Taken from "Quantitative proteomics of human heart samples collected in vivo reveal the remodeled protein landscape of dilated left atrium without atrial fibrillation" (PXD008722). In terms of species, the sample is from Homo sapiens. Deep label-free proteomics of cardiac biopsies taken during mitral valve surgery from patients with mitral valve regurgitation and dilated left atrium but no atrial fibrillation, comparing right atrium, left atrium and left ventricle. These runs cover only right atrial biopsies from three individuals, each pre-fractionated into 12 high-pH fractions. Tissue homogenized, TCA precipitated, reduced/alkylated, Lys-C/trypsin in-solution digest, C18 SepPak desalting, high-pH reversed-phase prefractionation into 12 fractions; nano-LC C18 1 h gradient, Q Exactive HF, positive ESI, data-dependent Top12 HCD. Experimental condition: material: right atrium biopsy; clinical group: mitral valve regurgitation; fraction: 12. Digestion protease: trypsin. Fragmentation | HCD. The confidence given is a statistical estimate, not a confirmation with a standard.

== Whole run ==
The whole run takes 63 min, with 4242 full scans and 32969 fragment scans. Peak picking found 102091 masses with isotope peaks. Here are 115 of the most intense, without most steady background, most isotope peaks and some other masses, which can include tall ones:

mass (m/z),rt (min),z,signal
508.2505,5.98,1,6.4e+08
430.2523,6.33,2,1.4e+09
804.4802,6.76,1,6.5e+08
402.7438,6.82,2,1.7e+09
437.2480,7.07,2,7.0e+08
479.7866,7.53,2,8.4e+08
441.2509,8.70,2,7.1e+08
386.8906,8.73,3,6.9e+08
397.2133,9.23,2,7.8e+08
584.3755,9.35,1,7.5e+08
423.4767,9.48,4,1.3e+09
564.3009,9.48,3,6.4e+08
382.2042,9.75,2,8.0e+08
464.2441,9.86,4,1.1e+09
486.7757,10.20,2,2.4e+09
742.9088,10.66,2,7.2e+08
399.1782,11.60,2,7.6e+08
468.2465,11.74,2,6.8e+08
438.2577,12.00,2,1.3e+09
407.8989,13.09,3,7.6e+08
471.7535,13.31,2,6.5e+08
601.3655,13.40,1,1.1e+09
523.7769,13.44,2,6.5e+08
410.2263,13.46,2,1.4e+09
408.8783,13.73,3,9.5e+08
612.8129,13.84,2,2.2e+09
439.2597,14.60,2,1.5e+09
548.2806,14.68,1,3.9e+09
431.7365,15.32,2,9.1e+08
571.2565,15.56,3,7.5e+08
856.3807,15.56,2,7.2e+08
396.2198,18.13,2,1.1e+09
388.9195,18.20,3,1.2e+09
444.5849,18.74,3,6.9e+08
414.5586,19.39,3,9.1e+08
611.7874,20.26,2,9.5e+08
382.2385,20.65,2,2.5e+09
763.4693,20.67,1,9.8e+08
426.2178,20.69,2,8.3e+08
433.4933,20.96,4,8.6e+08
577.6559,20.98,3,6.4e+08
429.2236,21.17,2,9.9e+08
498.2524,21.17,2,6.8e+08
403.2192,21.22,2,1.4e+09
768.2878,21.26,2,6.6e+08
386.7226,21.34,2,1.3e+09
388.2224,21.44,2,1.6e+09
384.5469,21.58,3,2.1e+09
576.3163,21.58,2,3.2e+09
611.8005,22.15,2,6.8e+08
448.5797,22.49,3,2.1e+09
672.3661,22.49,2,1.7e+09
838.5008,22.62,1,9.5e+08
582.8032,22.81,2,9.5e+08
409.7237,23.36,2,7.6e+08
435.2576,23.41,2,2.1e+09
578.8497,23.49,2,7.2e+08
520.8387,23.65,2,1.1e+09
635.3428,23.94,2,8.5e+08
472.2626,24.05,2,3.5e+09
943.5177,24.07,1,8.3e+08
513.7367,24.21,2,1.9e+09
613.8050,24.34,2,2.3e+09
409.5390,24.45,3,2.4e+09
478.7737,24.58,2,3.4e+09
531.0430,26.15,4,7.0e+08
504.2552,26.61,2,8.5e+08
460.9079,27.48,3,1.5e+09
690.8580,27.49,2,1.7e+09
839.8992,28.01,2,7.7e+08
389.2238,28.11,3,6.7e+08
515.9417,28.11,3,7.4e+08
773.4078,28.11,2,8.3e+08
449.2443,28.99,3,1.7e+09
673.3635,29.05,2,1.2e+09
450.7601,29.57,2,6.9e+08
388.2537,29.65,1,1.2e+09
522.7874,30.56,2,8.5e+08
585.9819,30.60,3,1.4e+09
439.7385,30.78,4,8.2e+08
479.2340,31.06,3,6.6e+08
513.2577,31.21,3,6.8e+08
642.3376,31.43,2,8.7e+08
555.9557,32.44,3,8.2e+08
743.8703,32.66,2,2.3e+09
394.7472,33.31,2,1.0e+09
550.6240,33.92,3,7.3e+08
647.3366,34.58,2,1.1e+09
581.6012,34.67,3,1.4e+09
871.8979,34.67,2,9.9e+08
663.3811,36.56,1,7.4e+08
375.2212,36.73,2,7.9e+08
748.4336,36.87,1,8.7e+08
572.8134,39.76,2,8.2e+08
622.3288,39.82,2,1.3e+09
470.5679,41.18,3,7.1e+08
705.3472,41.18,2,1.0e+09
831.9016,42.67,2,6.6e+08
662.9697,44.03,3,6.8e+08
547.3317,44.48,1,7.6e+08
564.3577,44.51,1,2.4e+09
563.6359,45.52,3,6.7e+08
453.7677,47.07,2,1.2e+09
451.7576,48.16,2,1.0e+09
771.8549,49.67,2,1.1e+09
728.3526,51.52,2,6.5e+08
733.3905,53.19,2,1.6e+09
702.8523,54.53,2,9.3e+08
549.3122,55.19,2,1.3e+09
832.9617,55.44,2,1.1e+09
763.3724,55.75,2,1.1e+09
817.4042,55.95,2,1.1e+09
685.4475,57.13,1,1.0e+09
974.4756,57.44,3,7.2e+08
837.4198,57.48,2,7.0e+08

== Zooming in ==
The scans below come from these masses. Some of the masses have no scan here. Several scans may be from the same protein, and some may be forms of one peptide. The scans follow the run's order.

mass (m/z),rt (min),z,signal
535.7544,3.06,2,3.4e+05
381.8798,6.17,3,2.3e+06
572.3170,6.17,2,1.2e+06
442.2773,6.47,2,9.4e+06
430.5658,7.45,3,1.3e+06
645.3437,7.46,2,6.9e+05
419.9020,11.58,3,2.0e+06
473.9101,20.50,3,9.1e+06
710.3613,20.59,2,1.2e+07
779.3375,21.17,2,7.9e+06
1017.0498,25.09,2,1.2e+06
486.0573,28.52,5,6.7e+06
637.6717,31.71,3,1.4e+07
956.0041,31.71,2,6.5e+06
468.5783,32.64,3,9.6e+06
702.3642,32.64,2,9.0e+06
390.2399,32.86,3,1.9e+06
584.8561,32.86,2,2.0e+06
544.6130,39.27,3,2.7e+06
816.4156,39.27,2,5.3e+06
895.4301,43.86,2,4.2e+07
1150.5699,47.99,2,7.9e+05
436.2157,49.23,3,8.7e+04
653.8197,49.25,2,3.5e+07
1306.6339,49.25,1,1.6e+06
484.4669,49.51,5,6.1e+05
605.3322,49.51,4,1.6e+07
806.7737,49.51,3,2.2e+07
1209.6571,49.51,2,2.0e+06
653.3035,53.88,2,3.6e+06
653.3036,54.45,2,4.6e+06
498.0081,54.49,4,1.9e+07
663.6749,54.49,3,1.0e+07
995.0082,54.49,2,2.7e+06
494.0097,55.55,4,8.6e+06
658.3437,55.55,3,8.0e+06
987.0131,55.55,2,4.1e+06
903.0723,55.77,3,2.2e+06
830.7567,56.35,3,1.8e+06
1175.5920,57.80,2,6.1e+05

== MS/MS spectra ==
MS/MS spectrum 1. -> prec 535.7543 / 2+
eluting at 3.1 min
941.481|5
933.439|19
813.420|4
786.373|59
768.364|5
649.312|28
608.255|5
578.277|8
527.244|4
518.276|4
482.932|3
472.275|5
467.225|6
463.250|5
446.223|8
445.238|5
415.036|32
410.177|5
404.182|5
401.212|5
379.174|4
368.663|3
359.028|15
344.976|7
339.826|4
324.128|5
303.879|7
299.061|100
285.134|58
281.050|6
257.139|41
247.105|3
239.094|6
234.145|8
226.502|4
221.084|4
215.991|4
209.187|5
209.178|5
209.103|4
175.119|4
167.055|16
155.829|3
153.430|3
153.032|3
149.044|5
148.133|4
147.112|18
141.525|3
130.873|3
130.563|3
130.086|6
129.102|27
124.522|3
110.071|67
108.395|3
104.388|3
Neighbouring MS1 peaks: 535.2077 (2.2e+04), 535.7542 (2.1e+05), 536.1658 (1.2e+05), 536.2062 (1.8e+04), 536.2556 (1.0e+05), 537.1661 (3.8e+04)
What each peak is: 147.112 = y1 +K; 234.145 = y2 +S; 463.250 = y4 +QT; 578.277 = y5 +N[Deamidated]; 649.312 = y6 +A; 786.373 = y7 +H; 933.439 = y8 +F; 467.225 = y8++; 285.134 = b2 +HF; 608.255 = b5 +HAN[Deamidated]; 368.663 = b6++ +Q; 129.102 = y1-H2O; 130.086 = y1-NH3; 445.238 = y4-H2O; 446.223 = y4-NH3; 768.364 = y7-H2O; 404.182 = b3-H2O; 410.177 = b7-H2O++; 257.139 = a2; 527.244 = prec-NH3++; 209.103 = internal HA; 324.128 = internal HAN[Deamidated]; 110.071 = imm H
Putative peptide: HFHAN[Deamidated]QTSK, almost certain, 99%

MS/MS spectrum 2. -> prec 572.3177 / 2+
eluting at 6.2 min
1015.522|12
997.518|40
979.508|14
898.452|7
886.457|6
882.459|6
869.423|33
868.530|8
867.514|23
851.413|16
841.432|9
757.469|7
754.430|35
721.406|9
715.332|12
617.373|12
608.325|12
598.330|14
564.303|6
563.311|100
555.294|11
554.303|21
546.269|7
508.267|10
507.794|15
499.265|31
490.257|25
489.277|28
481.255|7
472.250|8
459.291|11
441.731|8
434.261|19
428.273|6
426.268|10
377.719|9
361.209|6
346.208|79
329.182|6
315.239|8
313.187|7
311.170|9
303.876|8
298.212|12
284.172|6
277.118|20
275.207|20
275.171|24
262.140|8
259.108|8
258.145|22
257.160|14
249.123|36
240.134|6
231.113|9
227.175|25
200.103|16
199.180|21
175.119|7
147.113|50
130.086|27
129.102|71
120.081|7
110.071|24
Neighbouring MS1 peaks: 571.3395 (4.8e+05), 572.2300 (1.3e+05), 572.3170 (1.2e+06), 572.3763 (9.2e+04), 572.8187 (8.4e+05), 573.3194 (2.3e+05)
What each peak is: 147.113 = y1 +K; 275.207 = y2 +K; 617.373 = y5 +RGE; 754.430 = y6 +H; 377.719 = y6++; 867.514 = y7 +L; 434.261 = y7++; 507.794 = y8++ +F; 277.118 = b2 +EF; 869.423 = b7; 997.518 = b8 +K; 499.265 = b8++; 129.102 = y1-H2O; 130.086 = y1-NH3; 259.108 = b2-H2O; 851.413 = b7-H2O; 979.508 = b8-H2O; 490.257 = b8-H2O++; 249.123 = a2; 841.432 = a7; 563.311 = prec-H2O++; 240.134 = internal EK-H2O; 258.145 = internal EK; 110.071 = imm H; 120.081 = imm F
Putative peptide: EFLHRGEKK, almost certain, 99%

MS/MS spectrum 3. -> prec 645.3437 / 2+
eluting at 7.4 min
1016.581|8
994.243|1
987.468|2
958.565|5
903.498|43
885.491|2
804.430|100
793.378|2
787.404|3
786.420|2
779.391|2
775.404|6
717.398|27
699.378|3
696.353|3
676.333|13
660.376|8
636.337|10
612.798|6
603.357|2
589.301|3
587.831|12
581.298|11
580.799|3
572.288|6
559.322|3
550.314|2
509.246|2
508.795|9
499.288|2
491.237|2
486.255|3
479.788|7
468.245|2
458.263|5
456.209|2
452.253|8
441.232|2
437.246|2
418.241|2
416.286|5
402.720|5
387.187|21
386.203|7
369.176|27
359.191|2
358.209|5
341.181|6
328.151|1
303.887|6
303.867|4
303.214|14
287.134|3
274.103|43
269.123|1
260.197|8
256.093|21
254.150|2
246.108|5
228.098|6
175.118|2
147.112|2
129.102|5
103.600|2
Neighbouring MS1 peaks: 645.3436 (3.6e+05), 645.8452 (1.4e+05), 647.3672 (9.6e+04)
What each peak is: 147.112 = y1 +K; 303.214 = y2 +R; 418.241 = y3 +D; 603.357 = y5 +GK; 660.376 = y6 +G; 717.398 = y7 +G; 804.430 = y8 +S; 402.720 = y8++; 903.498 = y9 +V; 452.253 = y9++; 1016.581 = y10 +L; 508.795 = y10++; 559.322 = y11++ +T; 587.831 = y12++ +G; 274.103 = b3 +DGT; 387.187 = b4 +L; 486.255 = b5 +V; 987.468 = b11; 572.288 = b12++ +R; 129.102 = y1-H2O; 786.420 = y8-H2O; 787.404 = y8-NH3; 885.491 = y9-H2O; 550.314 = y11-H2O++; 256.093 = b3-H2O; 369.176 = b4-H2O; 468.245 = b5-H2O; 246.108 = a3; 359.191 = a4; 458.263 = a5; 636.337 = prec-H2O++
Putative peptide: DGTLVSGGGKDRK, almost certain, 99%

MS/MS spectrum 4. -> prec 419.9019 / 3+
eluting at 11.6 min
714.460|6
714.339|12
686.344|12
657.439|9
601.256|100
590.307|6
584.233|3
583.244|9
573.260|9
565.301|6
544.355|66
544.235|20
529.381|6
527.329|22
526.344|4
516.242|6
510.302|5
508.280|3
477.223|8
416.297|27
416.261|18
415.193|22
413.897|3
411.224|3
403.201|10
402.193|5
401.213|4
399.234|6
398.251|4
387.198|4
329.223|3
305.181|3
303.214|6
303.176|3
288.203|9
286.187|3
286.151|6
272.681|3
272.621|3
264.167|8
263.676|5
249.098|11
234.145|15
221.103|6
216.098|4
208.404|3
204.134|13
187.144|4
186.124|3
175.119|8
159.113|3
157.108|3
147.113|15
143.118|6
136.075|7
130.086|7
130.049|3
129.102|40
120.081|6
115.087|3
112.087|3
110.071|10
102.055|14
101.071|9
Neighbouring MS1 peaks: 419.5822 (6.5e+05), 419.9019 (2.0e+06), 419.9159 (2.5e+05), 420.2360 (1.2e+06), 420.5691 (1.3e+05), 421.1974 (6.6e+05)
What each peak is: 147.113 = y1 +K; 303.214 = y2 +R; 416.297 = y3 +L; 544.355 = y4 +Q; 272.681 = y4++; 657.439 = y5 +I; 329.223 = y5++; 714.460 = y6 +G; 286.151 = b2 +RE; 415.193 = b3 +E; 544.235 = b4 +E; 272.621 = b4++; 601.256 = b5 +G; 714.339 = b6 +I; 129.102 = y1-H2O; 130.086 = y1-NH3; 286.187 = y2-NH3; 526.344 = y4-H2O; 527.329 = y4-NH3; 264.167 = y4-NH3++; 583.244 = b5-H2O; 584.233 = b5-NH3; 387.198 = a3; 516.242 = a4; 573.260 = a5; 686.344 = a6; 413.897 = prec-H2O+++; 398.251 = internal QLR; 101.071 = imm Q; 102.055 = imm E; 112.087 = imm R-NH3
Putative peptide: REEEGIQLRK, highly likely, 85%; else REEEGLQLRK, less likely, 10%
I/L variants: identical fragment masses.

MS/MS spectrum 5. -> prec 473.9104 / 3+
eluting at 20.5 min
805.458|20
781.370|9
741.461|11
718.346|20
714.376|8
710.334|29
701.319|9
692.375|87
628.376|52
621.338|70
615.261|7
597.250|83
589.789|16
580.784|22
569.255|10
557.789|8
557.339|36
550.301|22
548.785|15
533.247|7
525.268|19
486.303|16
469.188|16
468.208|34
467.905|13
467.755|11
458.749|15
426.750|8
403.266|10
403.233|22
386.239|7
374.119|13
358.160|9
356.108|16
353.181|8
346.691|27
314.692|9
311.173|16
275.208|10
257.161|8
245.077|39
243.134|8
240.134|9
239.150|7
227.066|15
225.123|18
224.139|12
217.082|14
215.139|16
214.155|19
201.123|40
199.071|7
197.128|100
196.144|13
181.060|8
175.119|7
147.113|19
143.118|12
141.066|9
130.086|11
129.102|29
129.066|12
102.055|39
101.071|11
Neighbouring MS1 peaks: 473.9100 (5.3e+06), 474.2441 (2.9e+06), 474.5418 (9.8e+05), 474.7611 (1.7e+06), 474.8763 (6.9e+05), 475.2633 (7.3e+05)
What each peak is: 147.113 = y1 +K; 275.208 = y2 +K; 403.266 = y3 +Q; 550.301 = y4 +M[Oxidation]; 621.338 = y5 +A; 311.173 = y5++; 692.375 = y6 +A; 346.691 = y6++; 805.458 = y7 +L; 403.233 = y7++; 467.755 = y8++ +E; 525.268 = y9++ +D; 589.789 = y10++ +E; 615.261 = b5; 129.102 = y1-H2O; 130.086 = y1-NH3; 386.239 = y3-NH3; 486.303 = y4-CH4SO; 557.339 = y5-CH4SO; 628.376 = y6-CH4SO; 314.692 = y6-CH4SO++; 741.461 = y7-CH4SO; 458.749 = y8-H2O++; 557.789 = y10-CH4SO++; 580.784 = y10-H2O++; 224.139 = b2-H2O; 225.123 = b2-NH3; 353.181 = b3-H2O; 468.208 = b4-H2O; 469.188 = b4-NH3; 597.250 = b5-H2O; 710.334 = b6-H2O; 781.370 = b7-H2O; 101.071 = a1; 214.155 = a2; 467.905 = prec-H2O+++; 215.139 = internal LE-CO; 217.082 = internal ED-CO; 227.066 = internal ED-H2O; 243.134 = internal LE; 245.077 = internal ED; 257.161 = internal QK; 356.108 = internal EDE-H2O; 358.160 = internal LED; 374.119 = internal EDE; 102.055 = imm E
Putative peptide: QLEDELAAM[Oxidation]QKK, almost certain, 99%

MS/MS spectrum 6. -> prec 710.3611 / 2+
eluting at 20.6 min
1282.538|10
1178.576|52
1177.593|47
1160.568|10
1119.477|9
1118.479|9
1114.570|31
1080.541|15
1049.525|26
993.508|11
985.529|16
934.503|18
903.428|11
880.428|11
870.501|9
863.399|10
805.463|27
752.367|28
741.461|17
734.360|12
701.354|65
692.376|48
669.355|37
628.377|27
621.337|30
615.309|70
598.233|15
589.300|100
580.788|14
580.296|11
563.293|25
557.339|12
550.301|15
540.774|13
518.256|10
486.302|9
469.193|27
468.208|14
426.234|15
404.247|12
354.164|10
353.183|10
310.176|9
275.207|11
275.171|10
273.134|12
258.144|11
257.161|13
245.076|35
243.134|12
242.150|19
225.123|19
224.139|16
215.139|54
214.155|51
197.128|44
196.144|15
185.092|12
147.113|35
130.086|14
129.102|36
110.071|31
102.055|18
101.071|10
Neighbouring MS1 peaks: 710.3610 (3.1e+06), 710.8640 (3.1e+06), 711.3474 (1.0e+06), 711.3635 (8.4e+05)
The same neutral mass as scan 5, at another charge and at about the same time. Shared peaks include that scan's y1, y2, y4, y5, y6 and y7.
What each peak is: 147.113 = y1 +K; 275.207 = y2 +K; 550.301 = y4 +M[Oxidation]Q; 621.337 = y5 +A; 692.376 = y6 +A; 805.463 = y7 +L; 934.503 = y8 +E; 1049.525 = y9 +D; 1178.576 = y10 +E; 242.150 = b2 +QL; 129.102 = y1-H2O; 130.086 = y1-NH3; 486.302 = y4-CH4SO; 557.339 = y5-CH4SO; 628.377 = y6-CH4SO; 741.461 = y7-CH4SO; 870.501 = y8-CH4SO; 985.529 = y9-CH4SO; 1114.570 = y10-CH4SO; 1160.568 = y10-H2O; 580.788 = y10-H2O++; 224.139 = b2-H2O; 225.123 = b2-NH3; 353.183 = b3-H2O; 354.164 = b3-NH3; 468.208 = b4-H2O; 469.193 = b4-NH3; 598.233 = b5-NH3; 101.071 = a1; 214.155 = a2; 701.354 = prec-H2O++; 102.055 = imm E
Putative peptide: QLEDELAAM[Oxidation]QKK, almost certain, 99%

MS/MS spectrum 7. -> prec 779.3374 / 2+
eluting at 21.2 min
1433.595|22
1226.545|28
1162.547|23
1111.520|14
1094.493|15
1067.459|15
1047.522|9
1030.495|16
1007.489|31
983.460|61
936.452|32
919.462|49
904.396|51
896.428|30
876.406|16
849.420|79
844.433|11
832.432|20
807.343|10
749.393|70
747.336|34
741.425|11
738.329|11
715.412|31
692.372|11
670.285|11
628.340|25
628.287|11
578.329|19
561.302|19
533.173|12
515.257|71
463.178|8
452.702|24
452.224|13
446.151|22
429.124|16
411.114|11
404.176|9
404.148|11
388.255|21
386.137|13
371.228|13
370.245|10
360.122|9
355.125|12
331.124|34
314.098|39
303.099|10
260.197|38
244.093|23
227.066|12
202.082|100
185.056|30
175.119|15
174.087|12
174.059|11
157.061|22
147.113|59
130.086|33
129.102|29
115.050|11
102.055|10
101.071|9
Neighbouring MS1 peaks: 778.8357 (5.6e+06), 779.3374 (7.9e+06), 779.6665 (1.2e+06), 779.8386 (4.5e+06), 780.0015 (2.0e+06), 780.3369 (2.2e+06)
What each peak is: 175.119 = y1 +R; 452.224 = y3 +NY; 849.420 = y7; 936.452 = y8 +S; 1007.489 = y9 +A; 628.287 = y11++ +TM[Oxidation]; 174.059 = b1 +[Acetyl]-M; 303.099 = b2 +E; 404.148 = b3 +T; 386.137 = b3-H2O; 533.173 = b4-H2O; 747.336 = prec-CH4SO++; 102.055 = imm E
Putative peptide: [Acetyl]-METM[Oxidation]ASPGKDNYR, almost certain, 99%

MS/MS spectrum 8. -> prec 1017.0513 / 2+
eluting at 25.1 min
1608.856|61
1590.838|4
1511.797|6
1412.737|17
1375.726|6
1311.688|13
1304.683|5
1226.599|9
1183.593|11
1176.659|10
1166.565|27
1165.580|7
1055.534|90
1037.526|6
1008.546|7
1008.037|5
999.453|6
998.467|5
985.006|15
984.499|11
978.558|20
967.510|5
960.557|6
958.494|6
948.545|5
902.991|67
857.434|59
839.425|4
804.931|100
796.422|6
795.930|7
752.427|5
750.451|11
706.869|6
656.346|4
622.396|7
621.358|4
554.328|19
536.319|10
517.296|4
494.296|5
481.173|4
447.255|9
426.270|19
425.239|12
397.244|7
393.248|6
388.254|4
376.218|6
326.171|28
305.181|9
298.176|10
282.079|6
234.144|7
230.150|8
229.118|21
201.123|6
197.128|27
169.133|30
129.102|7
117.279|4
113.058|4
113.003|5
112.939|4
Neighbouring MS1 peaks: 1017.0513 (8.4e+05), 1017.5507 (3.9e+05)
What each peak is: 234.144 = y2 +SK; 305.181 = y3 +A; 376.218 = y4 +A; 447.255 = y5 +A; 857.434 = y9; 1055.534 = y11 +PT; 1183.593 = y12 +Q; 1311.688 = y13 +K; 656.346 = y13++; 1412.737 = y14 +T; 706.869 = y14++; 1511.797 = y15 +V; 1608.856 = y16 +P; 804.931 = y16++; 902.991 = y18++ +PV; 967.510 = y19++ +E; 229.118 = b2 +VE; 326.171 = b3 +P; 425.239 = b4 +V; 621.358 = b6 +PV; 978.558 = b9 +TKQ; 1176.659 = b11 +PT; 129.102 = y1-H2O; 839.425 = y9-H2O; 1037.526 = y11-H2O; 1165.580 = y12-H2O; 1166.565 = y12-NH3; 1590.838 = y16-H2O; 795.930 = y16-H2O++; 796.422 = y16-NH3++; 960.557 = b9-H2O; 201.123 = a2; 298.176 = a3; 397.244 = a4; 1008.037 = prec-H2O++; 169.133 = internal PV-CO; 197.128 = internal PV; 230.150 = internal TK; 393.248 = internal PVPV; 426.270 = internal PVTK; 494.296 = internal PVPVT; 554.328 = internal PVTKQ; 1008.546 = prec-H2O++ isotope
Putative peptide: VEPVPVTKQPTPPSEAAASK, almost certain, 99%

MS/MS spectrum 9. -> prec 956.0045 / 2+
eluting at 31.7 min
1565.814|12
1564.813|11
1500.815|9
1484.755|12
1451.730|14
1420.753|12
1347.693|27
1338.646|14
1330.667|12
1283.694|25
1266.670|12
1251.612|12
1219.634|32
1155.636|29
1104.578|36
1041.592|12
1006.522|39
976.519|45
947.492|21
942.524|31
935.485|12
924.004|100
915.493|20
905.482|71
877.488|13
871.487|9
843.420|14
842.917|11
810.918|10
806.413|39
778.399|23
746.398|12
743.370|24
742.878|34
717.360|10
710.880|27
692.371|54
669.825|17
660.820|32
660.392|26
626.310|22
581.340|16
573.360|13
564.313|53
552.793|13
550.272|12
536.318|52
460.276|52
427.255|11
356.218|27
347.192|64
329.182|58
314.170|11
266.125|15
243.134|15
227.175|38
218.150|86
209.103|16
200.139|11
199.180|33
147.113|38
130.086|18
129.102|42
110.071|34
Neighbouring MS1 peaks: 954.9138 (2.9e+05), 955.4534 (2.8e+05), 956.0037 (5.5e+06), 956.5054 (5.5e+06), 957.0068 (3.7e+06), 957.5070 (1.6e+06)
What each peak is: 147.113 = y1 +K; 218.150 = y2 +A; 347.192 = y3 +E; 460.276 = y4 +I; 573.360 = y5 +L; 660.392 = y6 +S; 935.485 = y8 +QM[Oxidation]; 1006.522 = y9 +A; 1219.634 = y11 +NV; 1347.693 = y12 +Q; 1484.755 = y13 +H; 742.878 = y13++; 778.399 = y14++ +A; 842.917 = y15++ +E; 227.175 = b2 +IL; 356.218 = b3 +E; 427.255 = b4 +A; 564.313 = b5 +H; 692.371 = b6 +Q; 806.413 = b7 +N; 905.482 = b8 +V; 976.519 = b9 +A; 1104.578 = b10 +Q; 552.793 = b10++; 1251.612 = b11 +M[Oxidation]; 626.310 = b11++; 1338.646 = b12 +S; 669.825 = b12++; 1451.730 = b13 +L; 1564.813 = b14 +I; 129.102 = y1-H2O; 130.086 = y1-NH3; 200.139 = y2-H2O; 329.182 = y3-H2O; 871.487 = y8-CH4SO; 942.524 = y9-CH4SO; 1041.592 = y10-CH4SO; 1155.636 = y11-CH4SO; 1283.694 = y12-CH4SO; 1330.667 = y12-NH3; 1420.753 = y13-CH4SO; 710.880 = y13-CH4SO++; 746.398 = y14-CH4SO++; 810.918 = y15-CH4SO++; 660.820 = b12-H2O++; 717.360 = b13-H2O++; 1500.815 = b14-CH4SO; 199.180 = a2; 536.318 = a5; 877.488 = a8; 924.004 = prec-CH4SO++; 947.492 = prec-NH3++; 209.103 = internal AH; 243.134 = internal LE; 266.125 = internal HQ; 314.170 = internal LEA; 110.071 = imm H; 843.420 = y15++ isotope; 1565.814 = b14 isotope
Putative peptide: ILEAHQNVAQM[Oxidation]SLIEAK, almost certain, 99%

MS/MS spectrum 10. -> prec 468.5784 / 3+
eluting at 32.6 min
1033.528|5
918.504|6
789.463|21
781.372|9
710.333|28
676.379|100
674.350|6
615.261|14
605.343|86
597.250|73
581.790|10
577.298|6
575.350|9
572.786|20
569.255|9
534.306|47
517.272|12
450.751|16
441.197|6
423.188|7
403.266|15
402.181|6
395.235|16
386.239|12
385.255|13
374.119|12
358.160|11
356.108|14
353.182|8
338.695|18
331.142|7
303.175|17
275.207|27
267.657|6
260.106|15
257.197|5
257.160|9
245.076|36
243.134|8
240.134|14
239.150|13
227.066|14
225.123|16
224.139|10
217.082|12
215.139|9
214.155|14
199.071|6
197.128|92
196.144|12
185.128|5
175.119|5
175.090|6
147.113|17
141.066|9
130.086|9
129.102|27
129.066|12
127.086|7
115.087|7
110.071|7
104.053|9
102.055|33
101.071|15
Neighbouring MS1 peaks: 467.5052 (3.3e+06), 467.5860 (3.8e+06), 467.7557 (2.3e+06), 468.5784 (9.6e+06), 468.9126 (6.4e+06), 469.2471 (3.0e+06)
Compared with scan 6, the neutral mass is about 15.99 Da lighter. Recurring here: that scan's y1 and y2. Moved by the same mass: scan 6's y4 to 534.306, y5 to 605.343, y6 to 676.379, y7 to 789.463, y8 to 918.504.
What each peak is: 147.113 = y1 +K; 275.207 = y2 +K; 403.266 = y3 +Q; 534.306 = y4 +M; 267.657 = y4++; 605.343 = y5 +A; 303.175 = y5++; 676.379 = y6 +A; 338.695 = y6++; 789.463 = y7 +L; 395.235 = y7++; 918.504 = y8 +E; 1033.528 = y9 +D; 517.272 = y9++; 581.790 = y10++ +E; 615.261 = b5; 129.102 = y1-H2O; 130.086 = y1-NH3; 257.197 = y2-H2O; 385.255 = y3-H2O; 386.239 = y3-NH3; 450.751 = y8-H2O++; 572.786 = y10-H2O++; 224.139 = b2-H2O; 225.123 = b2-NH3; 353.182 = b3-H2O; 597.250 = b5-H2O; 710.333 = b6-H2O; 781.372 = b7-H2O; 101.071 = a1; 214.155 = a2; 185.128 = internal LA; 215.139 = internal LE-CO; 217.082 = internal ED-CO; 227.066 = internal ED-H2O; 243.134 = internal LE; 245.076 = internal ED; 257.160 = internal QK; 260.106 = internal MQ; 331.142 = internal AMQ; 356.108 = internal EDE-H2O; 358.160 = internal LED; 374.119 = internal EDE; 402.181 = internal AAMQ; 102.055 = imm E; 104.053 = imm M
Putative peptide: QLEDELAAMQKK, almost certain, 99%

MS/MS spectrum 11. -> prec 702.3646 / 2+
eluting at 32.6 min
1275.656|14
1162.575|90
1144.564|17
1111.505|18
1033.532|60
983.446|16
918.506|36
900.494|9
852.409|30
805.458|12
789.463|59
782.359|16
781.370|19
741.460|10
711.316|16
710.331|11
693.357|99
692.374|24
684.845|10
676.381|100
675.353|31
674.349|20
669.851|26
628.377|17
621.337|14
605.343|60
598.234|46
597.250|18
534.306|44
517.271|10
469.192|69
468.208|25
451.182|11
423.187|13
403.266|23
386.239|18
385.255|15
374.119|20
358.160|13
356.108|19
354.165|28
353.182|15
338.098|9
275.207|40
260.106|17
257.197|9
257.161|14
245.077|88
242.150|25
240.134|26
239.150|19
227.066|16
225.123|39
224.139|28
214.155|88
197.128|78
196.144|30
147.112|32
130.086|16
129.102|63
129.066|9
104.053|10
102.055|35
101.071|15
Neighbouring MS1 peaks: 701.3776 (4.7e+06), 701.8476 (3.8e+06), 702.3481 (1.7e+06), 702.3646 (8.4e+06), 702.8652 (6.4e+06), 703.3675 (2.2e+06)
Same neutral mass as scan 10, at another charge and at about the same time. Recurring here: that scan's y3, y4, y5, y6, y7, y8, y9 and y9++.
What each peak is: 147.112 = y1 +K; 275.207 = y2 +K; 403.266 = y3 +Q; 534.306 = y4 +M; 605.343 = y5 +A; 676.381 = y6 +A; 789.463 = y7 +L; 918.506 = y8 +E; 1033.532 = y9 +D; 517.271 = y9++; 1162.575 = y10 +E; 1275.656 = y11 +L; 242.150 = b2 +QL; 129.102 = y1-H2O; 130.086 = y1-NH3; 257.197 = y2-H2O; 385.255 = y3-H2O; 386.239 = y3-NH3; 900.494 = y8-H2O; 1144.564 = y10-H2O; 224.139 = b2-H2O; 225.123 = b2-NH3; 353.182 = b3-H2O; 354.165 = b3-NH3; 468.208 = b4-H2O; 469.192 = b4-NH3; 597.250 = b5-H2O; 598.234 = b5-NH3; 710.331 = b6-H2O; 711.316 = b6-NH3; 781.370 = b7-H2O; 782.359 = b7-NH3; 852.409 = b8-H2O; 983.446 = b9-H2O; 1111.505 = b10-H2O; 101.071 = a1; 214.155 = a2; 693.357 = prec-H2O++; 227.066 = internal ED-H2O; 245.077 = internal ED; 257.161 = internal QK; 260.106 = internal MQ; 356.108 = internal EDE-H2O; 358.160 = internal LED; 374.119 = internal EDE; 102.055 = imm E; 104.053 = imm M
Putative peptide: QLEDELAAMQKK, almost certain, 99%

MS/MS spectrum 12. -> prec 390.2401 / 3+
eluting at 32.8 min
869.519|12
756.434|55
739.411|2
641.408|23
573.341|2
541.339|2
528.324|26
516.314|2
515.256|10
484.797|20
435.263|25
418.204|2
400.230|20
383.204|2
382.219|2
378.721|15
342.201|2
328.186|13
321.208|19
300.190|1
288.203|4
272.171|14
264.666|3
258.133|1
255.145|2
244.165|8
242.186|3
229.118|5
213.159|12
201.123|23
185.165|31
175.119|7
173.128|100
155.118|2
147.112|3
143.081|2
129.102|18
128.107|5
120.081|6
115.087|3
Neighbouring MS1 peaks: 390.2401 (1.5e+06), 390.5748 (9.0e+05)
What each peak is: 175.119 = y1 +R; 272.171 = y2 +P; 400.230 = y3 +Q; 528.324 = y4 +K; 264.666 = y4++; 641.408 = y5 +L; 321.208 = y5++; 756.434 = y6 +D; 378.721 = y6++; 869.519 = y7 +L; 435.263 = y7++; 484.797 = y8++ +V; 541.339 = y9++ +L; 201.123 = b2 +SL; 300.190 = b3 +V; 255.145 = y2-NH3; 382.219 = y3-H2O; 383.204 = y3-NH3; 739.411 = y6-NH3; 173.128 = a2; 185.165 = internal LV-CO; 213.159 = internal LV; 229.118 = internal LD; 242.186 = internal LK; 328.186 = internal VLD; 342.201 = internal LDL
Putative peptide: SLVLDLKQPR, almost certain, 99%

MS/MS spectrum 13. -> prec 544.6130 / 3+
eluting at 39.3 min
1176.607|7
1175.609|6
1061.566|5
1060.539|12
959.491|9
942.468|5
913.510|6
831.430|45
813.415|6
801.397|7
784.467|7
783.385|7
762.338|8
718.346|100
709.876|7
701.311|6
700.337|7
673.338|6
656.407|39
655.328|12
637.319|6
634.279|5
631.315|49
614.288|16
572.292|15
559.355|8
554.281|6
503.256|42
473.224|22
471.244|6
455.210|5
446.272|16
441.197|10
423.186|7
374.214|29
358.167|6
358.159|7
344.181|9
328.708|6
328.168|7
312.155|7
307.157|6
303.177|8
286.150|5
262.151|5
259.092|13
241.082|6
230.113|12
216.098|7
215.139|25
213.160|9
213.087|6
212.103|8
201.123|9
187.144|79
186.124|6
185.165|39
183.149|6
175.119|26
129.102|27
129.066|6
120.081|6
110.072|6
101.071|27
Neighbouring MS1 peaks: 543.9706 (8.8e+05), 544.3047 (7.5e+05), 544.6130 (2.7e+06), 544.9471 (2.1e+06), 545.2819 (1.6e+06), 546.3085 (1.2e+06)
What each peak is: 175.119 = y1 +R; 303.177 = y2 +Q; 374.214 = y3 +A; 503.256 = y4 +E; 631.315 = y5 +Q; 718.346 = y6 +S; 831.430 = y7 +L; 959.491 = y8 +Q; 1060.539 = y9 +T; 215.139 = b2 +TL; 344.181 = b3 +Q[Deamidated]; 473.224 = b4 +E; 572.292 = b5 +V; 673.338 = b6 +T; 801.397 = b7 +Q; 286.150 = y2-NH3; 614.288 = y5-NH3; 307.157 = y5-H2O++; 700.337 = y6-H2O; 813.415 = y7-H2O; 942.468 = y8-NH3; 471.244 = y8-H2O++; 455.210 = b4-H2O; 554.281 = b5-H2O; 655.328 = b6-H2O; 783.385 = b7-H2O; 187.144 = a2; 201.123 = internal VT; 212.103 = internal TQ-H2O; 216.098 = internal SQ; 230.113 = internal TQ; 241.082 = internal Q[Deamidated]E-H2O; 259.092 = internal Q[Deamidated]E; 358.159 = internal Q[Deamidated]EV; 101.071 = imm Q
Putative peptide: TLQ[Deamidated]EVTQLSQEAQR, almost certain, 99%

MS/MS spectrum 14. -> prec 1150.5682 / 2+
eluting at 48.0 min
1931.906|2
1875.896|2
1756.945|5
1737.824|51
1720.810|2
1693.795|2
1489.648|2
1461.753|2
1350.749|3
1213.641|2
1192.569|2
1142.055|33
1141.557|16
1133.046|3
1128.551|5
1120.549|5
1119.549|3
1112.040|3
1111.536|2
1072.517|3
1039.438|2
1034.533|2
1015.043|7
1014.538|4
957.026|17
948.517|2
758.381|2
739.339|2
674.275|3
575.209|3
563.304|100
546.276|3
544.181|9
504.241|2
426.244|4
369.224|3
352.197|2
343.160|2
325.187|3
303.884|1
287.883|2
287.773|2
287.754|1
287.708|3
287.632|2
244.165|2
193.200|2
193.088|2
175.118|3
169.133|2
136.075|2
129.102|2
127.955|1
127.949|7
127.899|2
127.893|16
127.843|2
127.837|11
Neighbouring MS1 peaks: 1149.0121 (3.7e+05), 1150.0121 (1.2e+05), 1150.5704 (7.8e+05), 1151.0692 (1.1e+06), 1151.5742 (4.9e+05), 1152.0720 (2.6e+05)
What each peak is: 175.118 = y1 +R; 369.224 = y3 +PP; 426.244 = y4 +G; 563.304 = y5 +H; 1213.641 = y11; 1461.753 = y13 +FT; 1756.945 = y16 +PVV; 957.026 = y17++ +R; 1014.538 = y18++ +D; 544.181 = b4; 1737.824 = b15; 1931.906 = b17 +HG; 352.197 = y3-NH3; 546.276 = y5-NH3; 948.517 = y17-NH3++; 1720.810 = b15-NH3; 1141.557 = prec-H2O++; 1142.055 = prec-NH3++; 1015.043 = y18++ isotope
Putative peptide: C[Pyro-carbamidomethyl]EDRPVVFTHLLTADHGPPR, about even, 40%

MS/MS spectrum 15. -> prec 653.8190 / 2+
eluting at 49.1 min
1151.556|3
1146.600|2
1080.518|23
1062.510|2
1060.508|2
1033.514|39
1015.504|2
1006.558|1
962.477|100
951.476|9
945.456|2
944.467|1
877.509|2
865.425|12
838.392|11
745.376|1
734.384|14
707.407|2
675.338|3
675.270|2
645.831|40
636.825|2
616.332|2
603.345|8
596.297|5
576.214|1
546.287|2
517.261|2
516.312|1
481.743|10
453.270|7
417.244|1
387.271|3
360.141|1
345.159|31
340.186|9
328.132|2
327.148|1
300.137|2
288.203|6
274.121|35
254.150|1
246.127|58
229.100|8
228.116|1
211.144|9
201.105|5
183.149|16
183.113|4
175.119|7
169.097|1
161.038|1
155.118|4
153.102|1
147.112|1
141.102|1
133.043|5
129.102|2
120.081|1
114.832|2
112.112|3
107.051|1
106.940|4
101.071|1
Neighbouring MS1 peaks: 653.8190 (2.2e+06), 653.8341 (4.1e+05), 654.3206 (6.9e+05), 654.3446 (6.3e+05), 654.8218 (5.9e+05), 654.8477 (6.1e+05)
What each peak is: 175.119 = y1 +R; 288.203 = y2 +I; 387.271 = y3 +V; 516.312 = y4 +E; 603.345 = y5 +S; 734.384 = y6 +M; 865.425 = y7 +M; 962.477 = y8 +P; 481.743 = y8++; 1033.514 = y9 +A; 517.261 = y9++; 1146.600 = y10 +L; 274.121 = b2 +C[Carbamidomethyl]L; 345.159 = b3 +A; 944.467 = y8-H2O; 945.456 = y8-NH3; 1015.504 = y9-H2O; 327.148 = b3-H2O; 133.043 = a1; 246.127 = a2; 141.102 = internal AP-CO; 169.097 = internal AP; 201.105 = internal PM-CO; 229.100 = internal PM; 300.137 = internal APM; 360.141 = internal PMM; 576.214 = internal PMMSE
Putative peptide: C[Carbamidomethyl]LAPMMSEVIR, almost certain, 99%

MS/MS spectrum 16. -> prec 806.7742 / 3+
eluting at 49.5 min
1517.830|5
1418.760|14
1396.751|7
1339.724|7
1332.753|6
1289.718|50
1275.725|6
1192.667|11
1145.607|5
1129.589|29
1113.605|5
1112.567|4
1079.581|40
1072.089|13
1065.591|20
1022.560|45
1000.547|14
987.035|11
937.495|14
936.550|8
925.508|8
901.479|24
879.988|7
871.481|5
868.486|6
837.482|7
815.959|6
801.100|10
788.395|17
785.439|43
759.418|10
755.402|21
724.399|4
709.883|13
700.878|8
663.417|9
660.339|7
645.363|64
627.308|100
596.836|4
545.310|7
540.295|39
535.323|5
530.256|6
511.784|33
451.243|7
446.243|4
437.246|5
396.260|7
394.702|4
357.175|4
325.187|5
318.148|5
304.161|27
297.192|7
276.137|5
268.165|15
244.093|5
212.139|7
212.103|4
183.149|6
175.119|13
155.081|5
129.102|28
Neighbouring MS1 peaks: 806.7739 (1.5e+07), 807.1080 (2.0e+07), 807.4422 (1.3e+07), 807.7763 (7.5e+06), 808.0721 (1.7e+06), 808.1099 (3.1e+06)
What each peak is: 175.119 = y1 +R; 304.161 = y2 +E; 530.256 = y4 +PE; 627.308 = y5 +P; 755.402 = y6 +K; 868.486 = y7 +L; 925.508 = y8 +G; 1022.560 = y9 +P; 511.784 = y9++; 1079.581 = y10 +G; 540.295 = y10++; 1192.667 = y11 +L; 596.836 = y11++; 1289.718 = y12 +P; 645.363 = y12++; 1418.760 = y13 +E; 709.883 = y13++; 1517.830 = y14 +V; 759.418 = y14++; 815.959 = y15++ +L; 879.988 = y16++ +Q; 937.495 = y17++ +D; 987.035 = y18++ +V; 1072.089 = y20++ +GL; 1145.607 = y21++ +M[Oxidation]; 276.137 = b2 +KM[Oxidation]; 446.243 = b4 +GL; 545.310 = b5 +V; 660.339 = b6 +D; 788.395 = b7 +Q; 394.702 = b7++; 901.479 = b8 +L; 451.243 = b8++; 1000.547 = b9 +V; 1129.589 = b10 +E; 1339.724 = b12 +PL; 1396.751 = b13 +G; 700.878 = y13-H2O++; 871.481 = y16-NH3++; 1113.605 = y21-CH4SO++; 212.139 = b2-CH4SO; 724.399 = b7-CH4SO; 837.482 = b8-CH4SO; 936.550 = b9-CH4SO; 1065.591 = b10-CH4SO; 1112.567 = b10-NH3; 1275.725 = b12-CH4SO; 1332.753 = b13-CH4SO; 785.439 = prec-CH4SO+++; 801.100 = prec-NH3+++; 155.081 = internal GP; 212.103 = internal GPG; 244.093 = internal DQ; 268.165 = internal PLG; 318.148 = internal M[Oxidation]GL; 325.187 = internal LGPG; 357.175 = internal DQL; 396.260 = internal PGLK; 535.323 = internal PLGPGL
Putative peptide: KM[Oxidation]GLVDQLVEPLGPGLKPPEER, almost certain, 99%

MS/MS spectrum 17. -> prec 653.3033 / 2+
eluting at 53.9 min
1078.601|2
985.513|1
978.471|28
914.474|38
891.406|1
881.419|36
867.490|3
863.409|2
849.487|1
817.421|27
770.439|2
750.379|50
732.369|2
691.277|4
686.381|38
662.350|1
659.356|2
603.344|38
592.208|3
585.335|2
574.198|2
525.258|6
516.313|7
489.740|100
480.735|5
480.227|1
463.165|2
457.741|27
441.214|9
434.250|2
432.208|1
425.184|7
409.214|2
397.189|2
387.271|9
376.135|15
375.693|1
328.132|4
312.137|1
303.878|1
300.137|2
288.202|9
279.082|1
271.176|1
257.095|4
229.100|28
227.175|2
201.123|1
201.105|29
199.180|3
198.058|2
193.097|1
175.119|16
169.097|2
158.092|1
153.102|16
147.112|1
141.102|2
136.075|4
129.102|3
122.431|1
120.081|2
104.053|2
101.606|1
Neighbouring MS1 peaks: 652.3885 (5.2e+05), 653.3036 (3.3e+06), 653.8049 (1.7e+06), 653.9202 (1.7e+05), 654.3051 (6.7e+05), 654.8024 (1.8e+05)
Compared with scan 15, the neutral mass is about 1.03 Da lighter. Recurring here: scan 15's y1, y2, y3, y4 and y5.
What each peak is: 175.119 = y1 +R; 288.202 = y2 +I; 387.271 = y3 +V; 516.313 = y4 +E; 603.344 = y5 +S; 750.379 = y6 +M[Oxidation]; 375.693 = y6++; 881.419 = y7 +M; 441.214 = y7++; 978.471 = y8 +P; 489.740 = y8++; 525.258 = y9++ +A; 257.095 = b2 +C[Pyro-carbamidomethyl]L; 328.132 = b3 +A; 425.184 = b4 +P; 158.092 = y1-NH3; 271.176 = y2-NH3; 585.335 = y5-H2O; 686.381 = y6-CH4SO; 732.369 = y6-H2O; 817.421 = y7-CH4SO; 863.409 = y7-H2O; 409.214 = y7-CH4SO++; 432.208 = y7-H2O++; 914.474 = y8-CH4SO; 457.741 = y8-CH4SO++; 480.735 = y8-H2O++; 985.513 = y9-CH4SO; 229.100 = a2; 300.137 = a3; 397.189 = a4; 141.102 = internal AP-CO; 169.097 = internal AP; 279.082 = internal MM[Oxidation]; 376.135 = internal PMM[Oxidation]; 463.165 = internal PMM[Oxidation]S; 592.208 = internal PMM[Oxidation]SE; 691.277 = internal PMM[Oxidation]SEV; 104.053 = imm M
Putative peptide: C[Pyro-carbamidomethyl]LAPMM[Oxidation]SEVIR, more likely than not, 75%

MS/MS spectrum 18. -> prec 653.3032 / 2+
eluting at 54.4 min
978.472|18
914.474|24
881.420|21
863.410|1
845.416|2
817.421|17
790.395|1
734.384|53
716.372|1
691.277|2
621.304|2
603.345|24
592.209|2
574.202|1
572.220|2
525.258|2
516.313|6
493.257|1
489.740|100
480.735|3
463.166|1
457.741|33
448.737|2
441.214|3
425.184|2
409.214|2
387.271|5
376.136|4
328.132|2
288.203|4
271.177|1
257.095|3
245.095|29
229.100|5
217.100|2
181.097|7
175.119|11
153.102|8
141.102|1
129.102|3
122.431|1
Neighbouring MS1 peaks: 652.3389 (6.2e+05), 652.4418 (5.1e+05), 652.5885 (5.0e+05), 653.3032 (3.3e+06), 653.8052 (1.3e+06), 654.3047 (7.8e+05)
Relative to scan 15, this peptide measures about 1.03 Da lighter. Shared peaks include that scan's y1, y2, y3, y4, y5 and y6.
What each peak is: 175.119 = y1 +R; 288.203 = y2 +I; 387.271 = y3 +V; 516.313 = y4 +E; 603.345 = y5 +S; 734.384 = y6 +M; 881.420 = y7 +M[Oxidation]; 441.214 = y7++; 978.472 = y8 +P; 489.740 = y8++; 525.258 = y9++ +A; 257.095 = b2 +C[Pyro-carbamidomethyl]L; 328.132 = b3 +A; 425.184 = b4 +P; 572.220 = b5 +M[Oxidation]; 271.177 = y2-NH3; 716.372 = y6-H2O; 817.421 = y7-CH4SO; 863.410 = y7-H2O; 409.214 = y7-CH4SO++; 914.474 = y8-CH4SO; 457.741 = y8-CH4SO++; 480.735 = y8-H2O++; 493.257 = y9-CH4SO++; 229.100 = a2; 621.304 = prec-CH4SO++; 217.100 = internal PM[Oxidation]-CO; 245.095 = internal PM[Oxidation]; 376.136 = internal PM[Oxidation]M; 463.166 = internal PM[Oxidation]MS; 592.209 = internal PM[Oxidation]MSE; 691.277 = internal PM[Oxidation]MSEV
Putative peptide: C[Pyro-carbamidomethyl]LAPM[Oxidation]MSEVIR, more likely than not, 75%

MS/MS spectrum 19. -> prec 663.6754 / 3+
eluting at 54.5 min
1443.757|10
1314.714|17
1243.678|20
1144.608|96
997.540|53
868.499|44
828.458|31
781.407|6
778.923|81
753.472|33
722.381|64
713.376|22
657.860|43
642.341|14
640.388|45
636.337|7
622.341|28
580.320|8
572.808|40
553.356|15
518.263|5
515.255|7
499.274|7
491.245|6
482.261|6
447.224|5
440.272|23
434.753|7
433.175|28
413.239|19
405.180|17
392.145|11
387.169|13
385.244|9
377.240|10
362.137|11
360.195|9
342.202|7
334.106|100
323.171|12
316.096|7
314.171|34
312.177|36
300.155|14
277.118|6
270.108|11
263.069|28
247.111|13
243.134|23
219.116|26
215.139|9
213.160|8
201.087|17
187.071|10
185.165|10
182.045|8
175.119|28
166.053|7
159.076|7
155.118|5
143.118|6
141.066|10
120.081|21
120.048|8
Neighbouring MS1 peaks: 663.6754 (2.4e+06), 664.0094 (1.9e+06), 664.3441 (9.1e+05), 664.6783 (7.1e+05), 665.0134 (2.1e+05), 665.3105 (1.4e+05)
What each peak is: 175.119 = y1 +R; 312.177 = y2 +H; 440.272 = y3 +K; 553.356 = y4 +L; 640.388 = y5 +S; 753.472 = y6 +L; 377.240 = y6++; 868.499 = y7 +D; 434.753 = y7++; 997.540 = y8 +E; 499.274 = y8++; 1144.608 = y9 +F; 572.808 = y9++; 1243.678 = y10 +V; 622.341 = y10++; 1314.714 = y11 +A; 657.860 = y11++; 1443.757 = y12 +E; 722.381 = y12++; 778.923 = y13++ +I; 828.458 = y14++ +V; 187.071 = b2 +AD; 334.106 = b3 +M[Oxidation]; 433.175 = b4 +V; 713.376 = y12-H2O++; 270.108 = b3-CH4SO; 316.096 = b3-H2O; 482.261 = b5-CH4SO; 781.407 = b8-CH4SO; 159.076 = a2; 405.180 = a4; 642.341 = prec-CH4SO+++; 185.165 = internal VI-CO; 201.087 = internal EA; 213.160 = internal VI; 215.139 = internal IE-CO; 219.116 = internal M[Oxidation]V-CO; 243.134 = internal IE; 247.111 = internal M[Oxidation]V; 263.069 = internal DM[Oxidation]; 277.118 = internal FE; 300.155 = internal EAV; 314.171 = internal IEA; 342.202 = internal VIE; 360.195 = internal M[Oxidation]VI; 362.137 = internal DM[Oxidation]V; 392.145 = internal FED; 413.239 = internal VIEA; 447.224 = internal EAVF; 120.081 = imm F
Putative peptide: ADM[Oxidation]VIEAVFEDLSLKHR, almost certain, 99%

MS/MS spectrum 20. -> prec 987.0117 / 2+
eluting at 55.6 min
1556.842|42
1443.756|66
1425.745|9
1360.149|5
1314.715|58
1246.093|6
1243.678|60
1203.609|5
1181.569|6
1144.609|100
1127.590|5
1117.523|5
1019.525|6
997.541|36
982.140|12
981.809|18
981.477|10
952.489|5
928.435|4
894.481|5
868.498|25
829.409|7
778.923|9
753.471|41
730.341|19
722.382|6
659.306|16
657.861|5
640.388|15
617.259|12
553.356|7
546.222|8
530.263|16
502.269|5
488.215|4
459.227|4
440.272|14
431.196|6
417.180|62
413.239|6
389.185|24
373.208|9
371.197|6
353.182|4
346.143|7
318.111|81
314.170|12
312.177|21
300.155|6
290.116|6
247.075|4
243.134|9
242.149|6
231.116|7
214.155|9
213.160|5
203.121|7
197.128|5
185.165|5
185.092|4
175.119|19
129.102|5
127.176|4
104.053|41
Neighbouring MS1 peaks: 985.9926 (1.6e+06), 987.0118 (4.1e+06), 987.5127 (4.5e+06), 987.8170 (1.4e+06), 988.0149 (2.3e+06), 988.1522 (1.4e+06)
Compared with scan 19, this peptide measures about 16.00 Da lighter. Shared peaks include that scan's y8, y9, y10, y11, y11++, y12, y12++ and y13++. Moved by the same mass: scan 19's b3 to 318.111, b4 to 417.180.
What each peak is: 175.119 = y1 +R; 312.177 = y2 +H; 440.272 = y3 +K; 553.356 = y4 +L; 640.388 = y5 +S; 753.471 = y6 +L; 868.498 = y7 +D; 997.541 = y8 +E; 1144.609 = y9 +F; 1243.678 = y10 +V; 1314.715 = y11 +A; 657.861 = y11++; 1443.756 = y12 +E; 722.382 = y12++; 1556.842 = y13 +I; 778.923 = y13++; 318.111 = b3 +ADM; 417.180 = b4 +V; 530.263 = b5 +I; 659.306 = b6 +E; 730.341 = b7 +A; 829.409 = b8 +V; 1127.590 = y9-NH3; 1425.745 = y12-H2O; 290.116 = a3; 389.185 = a4; 502.269 = a5; 185.165 = internal VI-CO; 203.121 = internal MV-CO; 213.160 = internal VI; 231.116 = internal MV; 243.134 = internal IE; 247.075 = internal DM; 300.155 = internal EAV; 314.170 = internal IEA; 346.143 = internal DMV; 413.239 = internal VIEA; 459.227 = internal DMVI; 104.053 = imm M
Putative peptide: ADMVIEAVFEDLSLKHR, almost certain, 99%

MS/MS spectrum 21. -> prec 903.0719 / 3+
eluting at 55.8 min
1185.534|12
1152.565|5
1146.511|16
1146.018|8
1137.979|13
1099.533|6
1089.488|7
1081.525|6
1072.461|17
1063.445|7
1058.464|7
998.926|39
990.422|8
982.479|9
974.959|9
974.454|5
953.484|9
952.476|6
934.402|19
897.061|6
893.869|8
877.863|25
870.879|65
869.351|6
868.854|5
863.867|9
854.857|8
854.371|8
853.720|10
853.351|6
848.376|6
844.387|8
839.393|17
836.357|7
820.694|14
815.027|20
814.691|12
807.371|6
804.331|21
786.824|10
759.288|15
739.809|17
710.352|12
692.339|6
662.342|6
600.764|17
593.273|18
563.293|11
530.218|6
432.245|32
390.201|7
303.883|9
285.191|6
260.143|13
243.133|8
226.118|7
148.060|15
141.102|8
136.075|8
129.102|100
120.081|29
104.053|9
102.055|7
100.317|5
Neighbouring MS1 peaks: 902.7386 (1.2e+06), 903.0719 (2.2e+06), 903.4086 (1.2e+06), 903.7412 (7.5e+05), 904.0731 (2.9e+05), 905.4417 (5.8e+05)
What each peak is: nothing assigned
Putative peptide: unassigned

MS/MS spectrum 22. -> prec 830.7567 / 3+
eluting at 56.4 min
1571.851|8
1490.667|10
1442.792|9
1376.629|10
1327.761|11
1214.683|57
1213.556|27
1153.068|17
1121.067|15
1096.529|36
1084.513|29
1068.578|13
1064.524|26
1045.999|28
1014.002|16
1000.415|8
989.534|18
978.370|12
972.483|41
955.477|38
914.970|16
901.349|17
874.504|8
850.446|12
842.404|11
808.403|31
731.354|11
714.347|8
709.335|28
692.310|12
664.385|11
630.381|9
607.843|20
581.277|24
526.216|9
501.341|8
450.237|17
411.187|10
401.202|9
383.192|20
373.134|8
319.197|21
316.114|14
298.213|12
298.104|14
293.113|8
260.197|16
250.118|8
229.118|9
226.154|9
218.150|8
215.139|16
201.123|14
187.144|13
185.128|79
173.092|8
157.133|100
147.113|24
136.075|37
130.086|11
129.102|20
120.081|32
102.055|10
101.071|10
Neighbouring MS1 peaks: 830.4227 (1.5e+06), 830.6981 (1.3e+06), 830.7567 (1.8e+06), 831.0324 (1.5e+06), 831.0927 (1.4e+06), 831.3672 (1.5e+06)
What each peak is: 147.113 = y1 +K; 260.197 = y2 +L; 187.144 = y3++ +L; 501.341 = y4 +Q; 630.381 = y5 +E; 874.504 = y7 +ML; 989.534 = y8 +D; 1214.683 = y10 +PK; 607.843 = y10++; 1327.761 = y11 +L; 664.385 = y11++; 1442.792 = y12 +D; 850.446 = y14++ +QE; 914.970 = y15++ +E; 972.483 = y16++ +D; 1045.999 = y17++ +M[Oxidation]; 1096.529 = y18++ +T; 731.354 = y18+++; 1153.068 = y19++ +L; 185.128 = b2 +AI; 298.213 = b3 +L; 129.102 = y1-H2O; 130.086 = y1-NH3; 1014.002 = y17-CH4SO++; 1064.524 = y18-CH4SO++; 1121.067 = y19-CH4SO++; 157.133 = a2; 201.123 = internal DL-CO; 215.139 = internal LT; 226.154 = internal PK; 229.118 = internal DL; 373.134 = internal DEQ; 714.347 = internal PKDMLE; 101.071 = imm Q; 102.055 = imm E
Putative peptide: AILTM[Oxidation]DEQEDLPKDMLEQLLK selected as M+1, almost certain, 99%

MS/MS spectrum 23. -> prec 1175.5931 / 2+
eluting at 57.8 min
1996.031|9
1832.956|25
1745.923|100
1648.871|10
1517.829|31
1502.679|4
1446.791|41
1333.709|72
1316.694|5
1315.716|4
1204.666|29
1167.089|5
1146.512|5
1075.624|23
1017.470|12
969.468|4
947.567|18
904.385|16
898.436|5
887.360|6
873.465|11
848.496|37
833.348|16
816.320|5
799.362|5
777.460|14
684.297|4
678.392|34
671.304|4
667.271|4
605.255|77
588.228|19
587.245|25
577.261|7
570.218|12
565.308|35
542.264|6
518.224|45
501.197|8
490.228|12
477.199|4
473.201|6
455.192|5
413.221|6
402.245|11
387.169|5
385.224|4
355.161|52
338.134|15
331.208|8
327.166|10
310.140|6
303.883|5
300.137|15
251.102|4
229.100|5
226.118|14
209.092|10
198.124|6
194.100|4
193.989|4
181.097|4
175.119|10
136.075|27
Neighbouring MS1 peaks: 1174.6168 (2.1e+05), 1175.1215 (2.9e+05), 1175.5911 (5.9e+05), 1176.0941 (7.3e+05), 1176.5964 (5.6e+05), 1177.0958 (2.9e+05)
What each peak is: nothing assigned
Putative peptide: unassigned

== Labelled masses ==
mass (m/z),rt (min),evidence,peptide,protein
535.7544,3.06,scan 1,HFHAN[Deamidated]QTSK,SCLY
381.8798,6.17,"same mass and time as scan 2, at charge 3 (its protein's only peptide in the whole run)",EFLHRGEKK,HTRA2 (rests on one peptide)
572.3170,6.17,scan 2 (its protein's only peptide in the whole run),EFLHRGEKK,HTRA2 (rests on one peptide)
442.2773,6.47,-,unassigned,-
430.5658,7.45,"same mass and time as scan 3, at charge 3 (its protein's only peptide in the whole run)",DGTLVSGGGKDRK,EML1 (rests on one peptide)
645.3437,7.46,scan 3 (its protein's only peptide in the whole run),DGTLVSGGGKDRK,EML1 (rests on one peptide)
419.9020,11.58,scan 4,REEEGIQLRK,KPNA6 (or a close relative)
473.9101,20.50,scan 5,QLEDELAAM[Oxidation]QKK,TPM3
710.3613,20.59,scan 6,QLEDELAAM[Oxidation]QKK,TPM3
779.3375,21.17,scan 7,[Acetyl]-METM[Oxidation]ASPGKDNYR,KPNA6
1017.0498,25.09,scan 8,VEPVPVTKQPTPPSEAAASK,KTN1
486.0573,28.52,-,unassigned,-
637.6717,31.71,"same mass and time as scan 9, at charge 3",ILEAHQNVAQM[Oxidation]SLIEAK,FERMT2
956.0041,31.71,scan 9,ILEAHQNVAQM[Oxidation]SLIEAK,FERMT2
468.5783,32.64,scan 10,QLEDELAAMQKK,TPM3
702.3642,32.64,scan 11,QLEDELAAMQKK,TPM3
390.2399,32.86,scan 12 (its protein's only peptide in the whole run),SLVLDLKQPR,AMACR (rests on one peptide)
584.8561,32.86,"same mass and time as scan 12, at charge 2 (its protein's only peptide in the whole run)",SLVLDLKQPR,AMACR (rests on one peptide)
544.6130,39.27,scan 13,TLQ[Deamidated]EVTQLSQEAQR,HADHA
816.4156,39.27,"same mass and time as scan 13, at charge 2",TLQ[Deamidated]EVTQLSQEAQR,HADHA
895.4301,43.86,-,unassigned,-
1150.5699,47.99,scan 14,C[Pyro-carbamidomethyl]EDRPVVFTHLLTADHGPPR (only a guess),"C8orf82, if the peptide is right"
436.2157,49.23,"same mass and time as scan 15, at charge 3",C[Carbamidomethyl]LAPMMSEVIR,HADHA
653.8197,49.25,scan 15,C[Carbamidomethyl]LAPMMSEVIR,HADHA
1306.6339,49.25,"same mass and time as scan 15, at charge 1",C[Carbamidomethyl]LAPMMSEVIR,HADHA
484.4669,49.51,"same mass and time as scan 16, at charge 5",KM[Oxidation]GLVDQLVEPLGPGLKPPEER,HADHA
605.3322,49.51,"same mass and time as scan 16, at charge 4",KM[Oxidation]GLVDQLVEPLGPGLKPPEER,HADHA
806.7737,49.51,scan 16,KM[Oxidation]GLVDQLVEPLGPGLKPPEER,HADHA
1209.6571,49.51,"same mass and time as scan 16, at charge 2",KM[Oxidation]GLVDQLVEPLGPGLKPPEER,HADHA
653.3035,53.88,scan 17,C[Pyro-carbamidomethyl]LAPMM[Oxidation]SEVIR (uncertain),"HADHA, if the peptide is right"
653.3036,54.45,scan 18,C[Pyro-carbamidomethyl]LAPM[Oxidation]MSEVIR (uncertain),"HADHA, if the peptide is right"
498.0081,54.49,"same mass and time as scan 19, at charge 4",ADM[Oxidation]VIEAVFEDLSLKHR,HADHA
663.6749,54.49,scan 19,ADM[Oxidation]VIEAVFEDLSLKHR,HADHA
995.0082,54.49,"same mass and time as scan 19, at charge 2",ADM[Oxidation]VIEAVFEDLSLKHR,HADHA
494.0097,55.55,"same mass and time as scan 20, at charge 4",ADMVIEAVFEDLSLKHR,HADHA
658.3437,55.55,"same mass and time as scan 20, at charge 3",ADMVIEAVFEDLSLKHR,HADHA
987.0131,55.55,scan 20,ADMVIEAVFEDLSLKHR,HADHA
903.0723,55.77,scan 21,unassigned,-
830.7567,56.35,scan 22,AILTM[Oxidation]DEQEDLPKDMLEQLLK selected as M+1,DAAM1
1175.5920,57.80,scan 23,unassigned,-

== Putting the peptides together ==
- Scans 4 and 7: 2 peptides of Importin subunit alpha-7 (KPNA6, O60684). These scans cover residues 1-13 and 31-40 of its 536 residues. 1 of the peptides could also come from a close relative.
- Scans 13, 15, 16, 19 and 20: 4 peptides of Trifunctional enzyme subunit alpha, mitochondrial (HADHA, P40939). These scans cover residues 112-125, 214-235, 441-457 and 550-560 of its 763 residues. Scans 17 and 18 may belong here too.